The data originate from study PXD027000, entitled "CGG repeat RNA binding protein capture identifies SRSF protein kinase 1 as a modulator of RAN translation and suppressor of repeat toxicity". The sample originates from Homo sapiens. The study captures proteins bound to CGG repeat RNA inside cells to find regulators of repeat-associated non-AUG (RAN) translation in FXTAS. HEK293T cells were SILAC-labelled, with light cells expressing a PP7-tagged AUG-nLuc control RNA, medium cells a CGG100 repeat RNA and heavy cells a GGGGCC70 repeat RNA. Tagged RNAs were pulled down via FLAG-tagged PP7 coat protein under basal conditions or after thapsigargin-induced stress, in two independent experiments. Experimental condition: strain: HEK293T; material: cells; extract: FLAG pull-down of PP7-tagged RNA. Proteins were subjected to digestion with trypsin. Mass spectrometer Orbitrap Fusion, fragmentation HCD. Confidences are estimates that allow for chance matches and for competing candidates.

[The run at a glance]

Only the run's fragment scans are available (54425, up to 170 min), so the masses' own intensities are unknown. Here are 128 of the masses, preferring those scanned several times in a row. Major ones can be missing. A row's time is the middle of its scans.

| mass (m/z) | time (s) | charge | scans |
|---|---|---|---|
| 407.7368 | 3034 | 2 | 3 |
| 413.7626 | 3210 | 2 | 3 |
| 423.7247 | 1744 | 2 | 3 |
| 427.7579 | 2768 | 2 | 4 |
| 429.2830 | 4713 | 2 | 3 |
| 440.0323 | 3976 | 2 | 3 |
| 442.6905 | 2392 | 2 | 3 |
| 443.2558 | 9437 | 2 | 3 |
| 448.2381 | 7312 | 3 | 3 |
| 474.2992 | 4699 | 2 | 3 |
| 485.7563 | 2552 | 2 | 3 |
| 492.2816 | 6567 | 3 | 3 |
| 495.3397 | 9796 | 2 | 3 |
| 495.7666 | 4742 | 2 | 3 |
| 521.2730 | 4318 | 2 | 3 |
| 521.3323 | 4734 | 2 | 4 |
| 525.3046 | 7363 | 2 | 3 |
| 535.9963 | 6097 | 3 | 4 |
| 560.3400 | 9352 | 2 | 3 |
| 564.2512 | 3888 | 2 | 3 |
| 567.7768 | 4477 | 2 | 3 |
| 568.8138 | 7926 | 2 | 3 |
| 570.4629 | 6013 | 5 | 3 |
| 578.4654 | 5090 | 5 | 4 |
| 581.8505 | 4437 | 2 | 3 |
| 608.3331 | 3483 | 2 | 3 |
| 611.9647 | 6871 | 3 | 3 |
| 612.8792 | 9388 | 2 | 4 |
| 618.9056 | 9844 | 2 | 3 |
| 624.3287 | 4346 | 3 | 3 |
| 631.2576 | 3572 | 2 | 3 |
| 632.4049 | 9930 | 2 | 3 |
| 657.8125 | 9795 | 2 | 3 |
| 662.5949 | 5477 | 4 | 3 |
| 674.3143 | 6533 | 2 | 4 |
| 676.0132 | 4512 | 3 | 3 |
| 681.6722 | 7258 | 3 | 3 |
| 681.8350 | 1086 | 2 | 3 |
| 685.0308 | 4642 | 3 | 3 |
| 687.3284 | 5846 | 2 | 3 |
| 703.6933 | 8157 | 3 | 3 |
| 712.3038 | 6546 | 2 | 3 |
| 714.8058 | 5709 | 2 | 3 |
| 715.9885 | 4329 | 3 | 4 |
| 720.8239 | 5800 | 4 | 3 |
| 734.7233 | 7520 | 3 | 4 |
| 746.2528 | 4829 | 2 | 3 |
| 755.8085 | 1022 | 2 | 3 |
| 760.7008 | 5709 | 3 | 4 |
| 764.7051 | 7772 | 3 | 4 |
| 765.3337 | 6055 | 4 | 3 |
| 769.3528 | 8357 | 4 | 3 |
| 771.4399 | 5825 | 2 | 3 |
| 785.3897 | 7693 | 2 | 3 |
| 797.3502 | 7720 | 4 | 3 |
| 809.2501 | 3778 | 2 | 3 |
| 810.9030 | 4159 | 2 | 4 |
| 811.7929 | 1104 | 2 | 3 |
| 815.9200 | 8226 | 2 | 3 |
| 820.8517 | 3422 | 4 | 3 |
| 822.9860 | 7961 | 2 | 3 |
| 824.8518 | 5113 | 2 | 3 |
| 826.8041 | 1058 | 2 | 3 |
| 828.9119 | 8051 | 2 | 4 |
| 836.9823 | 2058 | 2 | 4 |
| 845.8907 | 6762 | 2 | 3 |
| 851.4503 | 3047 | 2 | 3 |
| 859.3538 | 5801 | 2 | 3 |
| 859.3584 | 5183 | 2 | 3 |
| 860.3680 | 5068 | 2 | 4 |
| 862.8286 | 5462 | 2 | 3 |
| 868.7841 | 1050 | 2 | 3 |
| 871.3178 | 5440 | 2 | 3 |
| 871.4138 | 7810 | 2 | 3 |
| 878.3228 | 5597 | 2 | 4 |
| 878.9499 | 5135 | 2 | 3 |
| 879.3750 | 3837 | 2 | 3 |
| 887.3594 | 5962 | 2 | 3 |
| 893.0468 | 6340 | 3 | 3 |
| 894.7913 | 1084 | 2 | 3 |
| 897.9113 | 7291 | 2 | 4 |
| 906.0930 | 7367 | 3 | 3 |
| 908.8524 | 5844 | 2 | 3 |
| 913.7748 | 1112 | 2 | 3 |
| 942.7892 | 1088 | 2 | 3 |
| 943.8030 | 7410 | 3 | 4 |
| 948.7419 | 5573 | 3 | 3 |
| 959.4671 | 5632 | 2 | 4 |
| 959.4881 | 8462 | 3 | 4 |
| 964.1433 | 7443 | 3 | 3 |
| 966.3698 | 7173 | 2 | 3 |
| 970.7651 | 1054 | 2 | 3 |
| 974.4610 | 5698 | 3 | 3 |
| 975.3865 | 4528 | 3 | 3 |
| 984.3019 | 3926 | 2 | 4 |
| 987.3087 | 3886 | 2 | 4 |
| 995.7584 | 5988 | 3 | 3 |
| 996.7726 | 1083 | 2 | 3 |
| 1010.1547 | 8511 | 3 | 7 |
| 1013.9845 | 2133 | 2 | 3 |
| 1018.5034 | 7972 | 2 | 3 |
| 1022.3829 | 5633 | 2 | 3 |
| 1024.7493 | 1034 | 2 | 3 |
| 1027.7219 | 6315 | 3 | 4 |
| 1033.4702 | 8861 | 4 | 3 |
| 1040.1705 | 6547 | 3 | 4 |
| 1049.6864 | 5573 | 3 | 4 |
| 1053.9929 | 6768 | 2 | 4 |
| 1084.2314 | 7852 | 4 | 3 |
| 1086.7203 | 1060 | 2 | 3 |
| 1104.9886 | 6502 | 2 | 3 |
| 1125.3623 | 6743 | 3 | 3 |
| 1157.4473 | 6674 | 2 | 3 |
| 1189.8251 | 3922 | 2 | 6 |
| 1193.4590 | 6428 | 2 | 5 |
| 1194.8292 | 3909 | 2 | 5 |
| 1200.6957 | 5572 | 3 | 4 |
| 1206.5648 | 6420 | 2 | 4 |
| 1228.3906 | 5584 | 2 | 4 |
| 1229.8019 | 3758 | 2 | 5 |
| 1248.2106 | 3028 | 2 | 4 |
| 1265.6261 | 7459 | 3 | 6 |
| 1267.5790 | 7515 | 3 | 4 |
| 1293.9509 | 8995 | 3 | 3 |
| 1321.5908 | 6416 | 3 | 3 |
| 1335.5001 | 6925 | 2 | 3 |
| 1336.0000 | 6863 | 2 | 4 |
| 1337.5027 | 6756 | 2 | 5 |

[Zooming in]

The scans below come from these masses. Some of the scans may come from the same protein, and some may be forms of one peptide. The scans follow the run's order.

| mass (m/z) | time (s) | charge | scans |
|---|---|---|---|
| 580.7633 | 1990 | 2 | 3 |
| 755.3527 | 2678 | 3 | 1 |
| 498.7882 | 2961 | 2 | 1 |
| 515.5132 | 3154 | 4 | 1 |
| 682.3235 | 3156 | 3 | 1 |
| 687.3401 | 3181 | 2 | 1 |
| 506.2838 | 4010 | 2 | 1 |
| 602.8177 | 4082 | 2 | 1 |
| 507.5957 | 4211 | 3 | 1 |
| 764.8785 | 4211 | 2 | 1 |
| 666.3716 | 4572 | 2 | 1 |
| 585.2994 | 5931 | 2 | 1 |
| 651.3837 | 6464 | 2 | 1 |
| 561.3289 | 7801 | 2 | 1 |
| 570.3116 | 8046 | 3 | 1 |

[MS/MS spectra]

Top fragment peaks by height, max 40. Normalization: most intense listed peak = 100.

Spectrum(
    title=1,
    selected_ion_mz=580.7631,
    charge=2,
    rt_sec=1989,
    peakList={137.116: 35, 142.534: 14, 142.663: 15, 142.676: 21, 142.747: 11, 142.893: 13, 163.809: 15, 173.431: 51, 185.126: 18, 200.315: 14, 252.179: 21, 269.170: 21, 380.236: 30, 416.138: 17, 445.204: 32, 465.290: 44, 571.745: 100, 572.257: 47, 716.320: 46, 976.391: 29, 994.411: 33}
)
Proposed peptides: {"R(+10.01)YDSNSGGER(+10.01)": 0.60}
Source protein: 26S proteasome regulatory subunit 4 (PSMC1, P62191), if the peptide is right
Peak identities: 185.126 [y1], 445.204 [b3], 572.257 [precursor-17^2+], 716.320 [y7], 976.391 [b9], 994.411 [y9]

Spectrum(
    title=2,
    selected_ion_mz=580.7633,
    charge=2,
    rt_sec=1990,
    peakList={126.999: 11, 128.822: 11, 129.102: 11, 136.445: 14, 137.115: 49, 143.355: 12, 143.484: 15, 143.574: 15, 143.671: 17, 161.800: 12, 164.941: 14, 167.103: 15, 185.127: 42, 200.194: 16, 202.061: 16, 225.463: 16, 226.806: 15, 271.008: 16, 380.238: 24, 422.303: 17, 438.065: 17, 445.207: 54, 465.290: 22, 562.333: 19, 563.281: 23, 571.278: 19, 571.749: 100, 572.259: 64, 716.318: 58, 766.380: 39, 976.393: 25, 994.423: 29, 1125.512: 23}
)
Proposed peptides: {"R(+10.01)YDSNSGGER(+10.01)": 0.50}
Source protein: 26S proteasome regulatory subunit 4 (PSMC1, P62191), if the peptide is right
Peak identities: 185.127 [y1], 445.207 [b3], 571.749 [precursor-18^2+], 716.318 [y7], 976.393 [b9]

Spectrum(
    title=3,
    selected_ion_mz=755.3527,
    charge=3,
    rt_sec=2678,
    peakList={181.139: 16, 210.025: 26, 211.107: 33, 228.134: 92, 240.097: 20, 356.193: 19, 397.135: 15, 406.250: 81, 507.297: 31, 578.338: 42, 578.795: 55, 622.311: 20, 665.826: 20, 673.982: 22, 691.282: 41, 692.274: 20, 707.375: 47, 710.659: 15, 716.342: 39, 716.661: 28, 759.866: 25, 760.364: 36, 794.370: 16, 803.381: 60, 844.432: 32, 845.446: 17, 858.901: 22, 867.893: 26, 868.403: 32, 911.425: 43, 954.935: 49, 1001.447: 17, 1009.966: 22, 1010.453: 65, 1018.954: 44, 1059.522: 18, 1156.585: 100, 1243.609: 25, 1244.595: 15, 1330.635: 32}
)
Proposed peptides: {"VQQSSESSTSSPSQHEATPGAR(+6.02)": 0.99}
Source protein: Zinc finger CCCH domain-containing protein 11A (ZC3H11A, O75152) (or a close relative)
Peak identities: 181.139 [y1], 211.107 [b2-17], 228.134 [b2], 356.193 [b3], 406.250 [y4], 507.297 [y5], 578.338 [y6], 578.795 [y11^2+], 622.311 [y12^2+], 665.826 [y13^2+], 707.375 [y7], 716.342 [y14^2+], 759.866 [y15^2+], 760.364 [y15^2+ 13C], 794.370 [y16-18^2+], 803.381 [y16^2+], 844.432 [y8], 858.901 [y17-18^2+], 867.893 [y17^2+], 911.425 [y18^2+], 954.935 [y19^2+], 1009.966 [y20-18^2+], 1010.453 [y20-17^2+], 1018.954 [y20^2+], 1059.522 [y10], 1156.585 [y11], 1243.609 [y12], 1330.635 [y13]

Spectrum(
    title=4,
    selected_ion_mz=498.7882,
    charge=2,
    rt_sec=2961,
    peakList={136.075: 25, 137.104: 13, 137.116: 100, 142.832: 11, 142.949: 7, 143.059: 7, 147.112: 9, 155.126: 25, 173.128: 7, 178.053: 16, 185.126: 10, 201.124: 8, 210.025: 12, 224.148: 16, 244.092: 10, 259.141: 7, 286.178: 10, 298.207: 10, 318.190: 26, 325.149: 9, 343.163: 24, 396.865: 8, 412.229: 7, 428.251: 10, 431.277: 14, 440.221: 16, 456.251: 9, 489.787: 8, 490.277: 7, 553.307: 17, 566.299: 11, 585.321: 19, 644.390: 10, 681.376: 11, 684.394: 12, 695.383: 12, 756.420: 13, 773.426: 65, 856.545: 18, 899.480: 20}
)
Proposed peptides: {"SK(+8.01)ENVLYK(+8.01)": 0.99}
Source protein: 26S proteasome regulatory subunit 4 (PSMC1, P62191)
Peak identities: 136.075 [immonium Y], 137.116 [y1-18], 155.126 [y1], 224.148 [b2], 318.190 [y2], 325.149 [int ENV-18], 343.163 [int ENV], 431.277 [y3], 489.787 [precursor-18^2+], 490.277 [precursor-17^2+], 566.299 [b5], 644.390 [y5], 773.426 [y6]

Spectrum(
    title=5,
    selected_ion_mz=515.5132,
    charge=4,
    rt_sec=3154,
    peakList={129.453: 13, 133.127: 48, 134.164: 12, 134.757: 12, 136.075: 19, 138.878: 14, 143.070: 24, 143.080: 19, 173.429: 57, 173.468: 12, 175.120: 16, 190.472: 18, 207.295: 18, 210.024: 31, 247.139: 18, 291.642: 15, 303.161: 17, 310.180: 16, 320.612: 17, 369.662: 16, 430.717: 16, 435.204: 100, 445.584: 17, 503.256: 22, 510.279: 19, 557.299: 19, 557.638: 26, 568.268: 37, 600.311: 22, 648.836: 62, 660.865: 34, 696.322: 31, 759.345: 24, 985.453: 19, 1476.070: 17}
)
Proposed peptides: {"NQEQMK(+4.03)PLEEK(+4.03)QEEER(+6.02)": 0.75}
Source protein: 26S proteasome regulatory subunit 4 (PSMC1, P62191), if the peptide is right
Peak identities: 310.180 [y2], 430.717 [b7^2+], 568.268 [y4], 600.311 [y9^2+], 648.836 [y10^2+], 696.322 [y5]

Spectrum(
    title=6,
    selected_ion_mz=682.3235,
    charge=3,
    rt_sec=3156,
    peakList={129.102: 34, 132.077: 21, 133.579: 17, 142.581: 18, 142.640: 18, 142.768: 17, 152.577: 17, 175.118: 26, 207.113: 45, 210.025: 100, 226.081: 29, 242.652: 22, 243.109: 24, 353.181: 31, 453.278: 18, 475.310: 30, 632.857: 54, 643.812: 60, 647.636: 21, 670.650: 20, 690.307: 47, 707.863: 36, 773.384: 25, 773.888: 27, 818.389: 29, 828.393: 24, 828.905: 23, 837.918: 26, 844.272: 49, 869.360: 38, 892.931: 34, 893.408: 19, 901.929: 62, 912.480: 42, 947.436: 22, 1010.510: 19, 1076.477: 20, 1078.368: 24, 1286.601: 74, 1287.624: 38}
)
Proposed peptides: {"NQEQMKPLEEKQEEER": 0.99}
Source protein: 26S proteasome regulatory subunit 4 (PSMC1, P62191)
Peak identities: 175.118 [y1], 226.081 [b2-17], 243.109 [b2], 643.812 [y10^2+], 690.307 [y5], 707.863 [y11^2+], 773.384 [y12^2+], 773.888 [y12^2+ 13C], 818.389 [y6], 828.393 [y13-18^2+], 828.905 [y13-17^2+], 892.931 [y14-18^2+], 893.408 [y14-17^2+], 901.929 [y14^2+], 947.436 [y7], 1076.477 [y8], 1286.601 [y10]

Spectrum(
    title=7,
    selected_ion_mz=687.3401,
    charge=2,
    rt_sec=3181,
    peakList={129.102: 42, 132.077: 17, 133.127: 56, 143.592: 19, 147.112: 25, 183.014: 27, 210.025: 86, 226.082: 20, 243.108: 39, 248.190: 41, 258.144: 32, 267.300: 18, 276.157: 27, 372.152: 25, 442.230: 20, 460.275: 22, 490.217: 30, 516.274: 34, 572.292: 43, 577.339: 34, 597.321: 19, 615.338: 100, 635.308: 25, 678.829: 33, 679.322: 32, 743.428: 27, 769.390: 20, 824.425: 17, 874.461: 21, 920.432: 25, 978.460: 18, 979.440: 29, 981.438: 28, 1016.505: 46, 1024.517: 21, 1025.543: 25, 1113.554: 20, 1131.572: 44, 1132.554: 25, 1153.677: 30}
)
Against scan 6, the neutral mass is about 671.28 Da lighter. Shared peaks include that scan's b2. Moved by the same mass: that scan's y6 to 147.112 (y1 here), y7 to 276.157 (y2 here).
Proposed peptides: {"NQEQMKPLEEK": 0.99}
Source protein: 26S proteasome regulatory subunit 4 (PSMC1, P62191)
Peak identities: 129.102 [y1-18], 147.112 [y1], 226.082 [b2-17], 243.108 [b2], 258.144 [y2-18], 276.157 [y2], 372.152 [b3], 597.321 [y5-18], 615.338 [y5], 678.829 [precursor-17^2+], 743.428 [y6], 874.461 [y7], 1113.554 [y9-18], 1131.572 [y9]

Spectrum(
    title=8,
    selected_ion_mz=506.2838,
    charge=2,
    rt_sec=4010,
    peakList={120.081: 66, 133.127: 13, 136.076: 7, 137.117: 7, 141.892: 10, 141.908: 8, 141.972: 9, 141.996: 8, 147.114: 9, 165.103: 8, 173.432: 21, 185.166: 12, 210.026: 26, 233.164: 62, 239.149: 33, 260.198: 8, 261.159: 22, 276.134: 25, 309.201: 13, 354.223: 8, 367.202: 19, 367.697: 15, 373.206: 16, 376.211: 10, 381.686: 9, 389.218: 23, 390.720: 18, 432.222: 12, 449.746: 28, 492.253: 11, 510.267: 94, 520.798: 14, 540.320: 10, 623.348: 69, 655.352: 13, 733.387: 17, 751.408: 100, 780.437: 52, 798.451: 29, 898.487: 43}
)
Proposed peptides: {"IFQIHTSR(+10.01)": 0.99}
Source protein: 26S proteasome regulatory subunit 4 (PSMC1, P62191)
Peak identities: 120.081 [immonium F], 233.164 [a2], 261.159 [b2], 276.134 [int FQ], 367.202 [y6-18^2+], 367.697 [y6-17^2+], 373.206 [y3], 376.211 [y6^2+], 389.218 [b3], 449.746 [y7^2+], 492.253 [y4-18], 510.267 [y4], 623.348 [y5], 733.387 [y6-18], 751.408 [y6], 898.487 [y7]

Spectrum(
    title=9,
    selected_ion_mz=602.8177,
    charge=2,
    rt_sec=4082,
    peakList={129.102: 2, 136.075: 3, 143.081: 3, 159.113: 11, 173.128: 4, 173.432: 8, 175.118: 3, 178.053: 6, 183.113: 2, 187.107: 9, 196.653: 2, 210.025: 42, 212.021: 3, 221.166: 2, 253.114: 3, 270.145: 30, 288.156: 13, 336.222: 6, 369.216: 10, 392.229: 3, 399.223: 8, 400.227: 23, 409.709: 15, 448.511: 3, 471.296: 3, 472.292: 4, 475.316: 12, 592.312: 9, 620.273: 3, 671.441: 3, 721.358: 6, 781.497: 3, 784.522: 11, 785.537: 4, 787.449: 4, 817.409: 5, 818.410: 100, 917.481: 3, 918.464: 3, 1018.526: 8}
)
Proposed peptides: {"SVTVPEAENPR(+6.02)": 0.99}
Source protein: Zinc finger CCCH domain-containing protein 11A (ZC3H11A, O75152) (or a close relative)
Peak identities: 159.113 [a2], 187.107 [b2], 270.145 [b3-18], 288.156 [b3], 369.216 [b4-18], 409.709 [y7^2+], 592.312 [y5], 721.358 [y6], 818.410 [y7], 917.481 [y8], 1018.526 [y9]

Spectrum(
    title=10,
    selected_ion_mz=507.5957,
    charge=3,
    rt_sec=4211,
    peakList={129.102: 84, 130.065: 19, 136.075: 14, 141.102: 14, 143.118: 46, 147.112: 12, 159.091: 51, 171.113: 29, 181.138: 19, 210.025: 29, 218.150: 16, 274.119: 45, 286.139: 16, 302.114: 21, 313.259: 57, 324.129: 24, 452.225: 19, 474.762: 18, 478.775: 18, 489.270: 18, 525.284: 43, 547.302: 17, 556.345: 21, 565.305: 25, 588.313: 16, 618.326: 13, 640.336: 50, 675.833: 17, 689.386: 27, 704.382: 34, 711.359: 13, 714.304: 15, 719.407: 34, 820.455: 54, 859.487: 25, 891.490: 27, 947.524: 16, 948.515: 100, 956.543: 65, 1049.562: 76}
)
Proposed peptides: {"VADWTGATYQDK(+4.03)R(+6.02)": 0.99}
Source protein: Eukaryotic translation initiation factor 3 subunit D (EIF3D, O15371)
Peak identities: 136.075 [immonium Y], 143.118 [a2], 159.091 [immonium W], 171.113 [b2], 181.138 [y1], 274.119 [int DW-28], 286.139 [b3], 302.114 [int DW], 313.259 [y2], 474.762 [y8^2+], 525.284 [y9^2+], 556.345 [y4], 618.326 [y10^2+], 675.833 [y11^2+], 711.359 [y12^2+], 719.407 [y5], 820.455 [y6], 891.490 [y7], 948.515 [y8], 1049.562 [y9]

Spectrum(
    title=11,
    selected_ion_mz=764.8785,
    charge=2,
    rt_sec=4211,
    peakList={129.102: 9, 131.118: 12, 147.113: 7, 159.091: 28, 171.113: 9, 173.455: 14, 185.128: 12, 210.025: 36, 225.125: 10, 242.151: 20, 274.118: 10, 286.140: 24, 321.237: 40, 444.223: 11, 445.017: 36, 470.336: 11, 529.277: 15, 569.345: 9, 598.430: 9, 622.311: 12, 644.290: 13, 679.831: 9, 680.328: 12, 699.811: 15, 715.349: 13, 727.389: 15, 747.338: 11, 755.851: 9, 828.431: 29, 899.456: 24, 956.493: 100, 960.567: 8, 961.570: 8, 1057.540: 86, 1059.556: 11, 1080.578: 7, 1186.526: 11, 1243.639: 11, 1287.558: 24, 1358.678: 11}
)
Against scan 10, this peptide measures about 7.98 Da heavier. Recurring here: that scan's b2 and b3. Shifted by that mass: that scan's y2 to 321.237, y5 to 727.389, y6 to 828.431, y7 to 899.456, y8 to 956.493.
Proposed peptides: {"VADWTGATYQDK(+8.01)R(+10.01)": 0.99}
Source protein: Eukaryotic translation initiation factor 3 subunit D (EIF3D, O15371)
Peak identities: 159.091 [immonium W], 171.113 [b2], 185.128 [y1], 286.140 [b3], 321.237 [y2], 529.277 [y9^2+], 622.311 [y10^2+], 679.831 [y11^2+], 680.328 [y11^2+ 13C], 715.349 [y12^2+], 727.389 [y5], 828.431 [y6], 899.456 [y7], 956.493 [y8], 1057.540 [y9], 1243.639 [y10]

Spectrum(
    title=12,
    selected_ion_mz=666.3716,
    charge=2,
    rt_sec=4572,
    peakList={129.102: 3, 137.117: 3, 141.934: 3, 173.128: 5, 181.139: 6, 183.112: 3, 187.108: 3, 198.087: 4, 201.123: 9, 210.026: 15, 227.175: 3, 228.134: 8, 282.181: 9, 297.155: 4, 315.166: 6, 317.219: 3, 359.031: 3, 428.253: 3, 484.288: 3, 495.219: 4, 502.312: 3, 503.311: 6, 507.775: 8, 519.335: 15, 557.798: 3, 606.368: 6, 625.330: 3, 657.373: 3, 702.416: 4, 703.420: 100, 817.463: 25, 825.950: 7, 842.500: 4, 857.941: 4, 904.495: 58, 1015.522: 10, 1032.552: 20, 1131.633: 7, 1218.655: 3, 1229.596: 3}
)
Proposed peptides: {"LSVQSNPSPQLR(+6.02)": 0.99}
Source protein: Zinc finger CCCH domain-containing protein 11A (ZC3H11A, O75152) (or a close relative)
Peak identities: 173.128 [a2], 181.139 [y1], 183.112 [b2-18], 187.108 [int SV], 201.123 [b2], 228.134 [int VQ], 282.181 [b3-18], 297.155 [int SVQ-18], 315.166 [int SVQ], 428.253 [b4], 502.312 [y4-17], 507.775 [y9-18^2+], 519.335 [y4], 557.798 [y10-17^2+], 606.368 [y5], 657.373 [precursor-18^2+], 703.420 [y6], 817.463 [y7], 904.495 [y8], 1015.522 [y9-17], 1032.552 [y9], 1131.633 [y10], 1218.655 [y11]

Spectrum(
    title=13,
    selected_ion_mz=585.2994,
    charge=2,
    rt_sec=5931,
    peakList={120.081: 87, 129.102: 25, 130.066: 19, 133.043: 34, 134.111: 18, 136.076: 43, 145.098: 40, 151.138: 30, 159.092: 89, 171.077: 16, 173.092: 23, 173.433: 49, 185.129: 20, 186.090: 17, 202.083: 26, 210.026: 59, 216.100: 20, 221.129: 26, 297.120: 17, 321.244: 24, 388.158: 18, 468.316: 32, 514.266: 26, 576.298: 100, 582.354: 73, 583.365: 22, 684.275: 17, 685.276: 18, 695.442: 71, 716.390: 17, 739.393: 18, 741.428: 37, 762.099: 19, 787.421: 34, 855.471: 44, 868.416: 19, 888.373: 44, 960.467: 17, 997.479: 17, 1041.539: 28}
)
Proposed peptides: {"QGEC(+57.02)LNFGIK(+4.03)": 0.99}
Source protein: Zinc finger CCCH domain-containing protein 11A (ZC3H11A, O75152)
Peak identities: 120.081 [immonium F], 133.043 [immonium C(cam)], 134.111 [y1-17], 151.138 [y1], 186.090 [b2], 297.120 [b3-18], 321.244 [y3], 468.316 [y4], 576.298 [precursor-18^2+], 582.354 [y5], 684.275 [b6-18], 695.442 [y6], 855.471 [y7], 888.373 [b8-18], 1041.539 [y9]

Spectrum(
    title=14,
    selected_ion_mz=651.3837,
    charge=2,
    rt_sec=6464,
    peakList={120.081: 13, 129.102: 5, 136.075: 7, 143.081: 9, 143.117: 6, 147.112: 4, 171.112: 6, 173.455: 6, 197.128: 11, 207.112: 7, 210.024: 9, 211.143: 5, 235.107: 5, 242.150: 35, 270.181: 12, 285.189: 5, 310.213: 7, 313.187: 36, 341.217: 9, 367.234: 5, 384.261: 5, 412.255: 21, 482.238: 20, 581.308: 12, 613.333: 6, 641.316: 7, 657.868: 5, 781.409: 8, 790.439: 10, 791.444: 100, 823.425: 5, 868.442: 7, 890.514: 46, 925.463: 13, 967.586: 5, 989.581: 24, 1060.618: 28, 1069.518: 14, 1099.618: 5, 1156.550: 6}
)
Proposed peptides: {"AAVAVVPLVSEDK(+4.03)": 0.99}
Source protein: Zinc finger CCCH domain-containing protein 11A (ZC3H11A, O75152)
Peak identities: 143.081 [b2], 143.117 [int AV-28], 171.112 [int AV], 197.128 [int VP], 211.143 [int PL], 242.150 [b3], 270.181 [int VAV], 285.189 [a4], 310.213 [int VPL], 313.187 [b4], 341.217 [int AVAV], 367.234 [int AVVP], 384.261 [a5], 412.255 [b5], 482.238 [y4], 581.308 [y5], 641.316 [int PLVSED], 791.444 [y7], 890.514 [y8], 989.581 [y9], 1060.618 [y10]

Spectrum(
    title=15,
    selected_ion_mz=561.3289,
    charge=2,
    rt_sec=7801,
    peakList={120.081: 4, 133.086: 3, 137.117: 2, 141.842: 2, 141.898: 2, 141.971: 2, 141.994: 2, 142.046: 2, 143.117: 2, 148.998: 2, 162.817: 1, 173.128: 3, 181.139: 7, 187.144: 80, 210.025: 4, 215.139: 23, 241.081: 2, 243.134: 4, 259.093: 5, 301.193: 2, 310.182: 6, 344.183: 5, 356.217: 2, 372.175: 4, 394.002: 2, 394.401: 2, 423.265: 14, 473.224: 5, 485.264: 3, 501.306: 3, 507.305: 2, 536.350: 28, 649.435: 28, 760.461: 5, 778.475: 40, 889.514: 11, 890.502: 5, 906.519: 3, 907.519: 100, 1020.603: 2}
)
Proposed peptides: {"TLEEILLER(+6.02)": 0.99}
Source protein: Zinc finger CCCH domain-containing protein 11A (ZC3H11A, O75152)
Peak identities: 181.139 [y1], 187.144 [a2], 215.139 [b2], 241.081 [int EE-18], 243.134 [int LE], 259.093 [int EE], 310.182 [y2], 344.183 [b3], 356.217 [int EIL], 372.175 [int LEE], 423.265 [y3], 473.224 [b4], 485.264 [int LEEI], 536.350 [y4], 649.435 [y5], 760.461 [y6-18], 778.475 [y6], 889.514 [y7-18], 907.519 [y7], 1020.603 [y8]

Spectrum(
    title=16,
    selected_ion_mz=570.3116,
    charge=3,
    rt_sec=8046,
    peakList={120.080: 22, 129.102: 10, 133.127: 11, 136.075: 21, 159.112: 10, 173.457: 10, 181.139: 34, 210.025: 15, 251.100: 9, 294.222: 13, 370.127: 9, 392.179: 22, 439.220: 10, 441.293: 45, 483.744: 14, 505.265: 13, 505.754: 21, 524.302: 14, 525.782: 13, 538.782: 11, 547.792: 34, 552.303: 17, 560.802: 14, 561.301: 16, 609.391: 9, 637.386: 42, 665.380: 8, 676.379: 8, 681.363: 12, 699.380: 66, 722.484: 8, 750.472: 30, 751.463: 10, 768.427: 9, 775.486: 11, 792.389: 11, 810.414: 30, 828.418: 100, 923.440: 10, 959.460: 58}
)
Proposed peptides: {"IK(+4.03)DYLLMEEEFIR(+6.02)": 0.99}
Source protein: 26S proteasome regulatory subunit 4 (PSMC1, P62191)
Peak identities: 120.080 [immonium F], 136.075 [immonium Y], 181.139 [y1], 294.222 [y2], 392.179 [int DYL], 441.293 [y3], 505.265 [int DYLL], 524.302 [b4], 561.301 [b9-18^2+], 609.391 [a5], 637.386 [b5], 681.363 [y5-18], 699.380 [y5], 750.472 [b6], 810.414 [y6-18], 828.418 [y6], 959.460 [y7]

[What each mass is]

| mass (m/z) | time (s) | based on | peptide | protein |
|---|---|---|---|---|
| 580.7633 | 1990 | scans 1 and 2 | R(+10.01)YDSNSGGER(+10.01) (uncertain) | PSMC1, if the peptide is right |
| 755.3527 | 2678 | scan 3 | VQQSSESSTSSPSQHEATPGAR(+6.02) | ZC3H11A (or a close relative) |
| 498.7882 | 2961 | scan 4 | SK(+8.01)ENVLYK(+8.01) | PSMC1 |
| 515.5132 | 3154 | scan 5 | NQEQMK(+4.03)PLEEK(+4.03)QEEER(+6.02) (uncertain) | PSMC1, if the peptide is right |
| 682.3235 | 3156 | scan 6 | NQEQMKPLEEKQEEER | PSMC1 |
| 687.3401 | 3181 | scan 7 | NQEQMKPLEEK | PSMC1 |
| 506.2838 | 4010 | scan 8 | IFQIHTSR(+10.01) | PSMC1 |
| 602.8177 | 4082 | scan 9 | SVTVPEAENPR(+6.02) | ZC3H11A (or a close relative) |
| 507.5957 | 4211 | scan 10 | VADWTGATYQDK(+4.03)R(+6.02) | EIF3D |
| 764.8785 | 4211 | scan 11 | VADWTGATYQDK(+8.01)R(+10.01) | EIF3D |
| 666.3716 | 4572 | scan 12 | LSVQSNPSPQLR(+6.02) | ZC3H11A (or a close relative) |
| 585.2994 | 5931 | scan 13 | QGEC(+57.02)LNFGIK(+4.03) | ZC3H11A |
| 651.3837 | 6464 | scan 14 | AAVAVVPLVSEDK(+4.03) | ZC3H11A |
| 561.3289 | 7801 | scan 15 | TLEEILLER(+6.02) | ZC3H11A |
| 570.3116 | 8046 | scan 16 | IK(+4.03)DYLLMEEEFIR(+6.02) | PSMC1 |

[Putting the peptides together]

- Scans 3, 9, 12, 13, 14 and 15: 6 peptides of Zinc finger CCCH domain-containing protein 11A (ZC3H11A, O75152). These scans cover residues 125-136, 206-215, 360-368, 485-506 and 700-723 of its 810 residues. 3 of the peptides could also come from a close relative.
- Scans 4, 6, 7, 8 and 16: 5 peptides of 26S proteasome regulatory subunit 4 (PSMC1, P62191). These scans cover residues 68-96, 364-371 and 422-429 of its 440 residues. Scans 1, 2 and 5 may belong here too.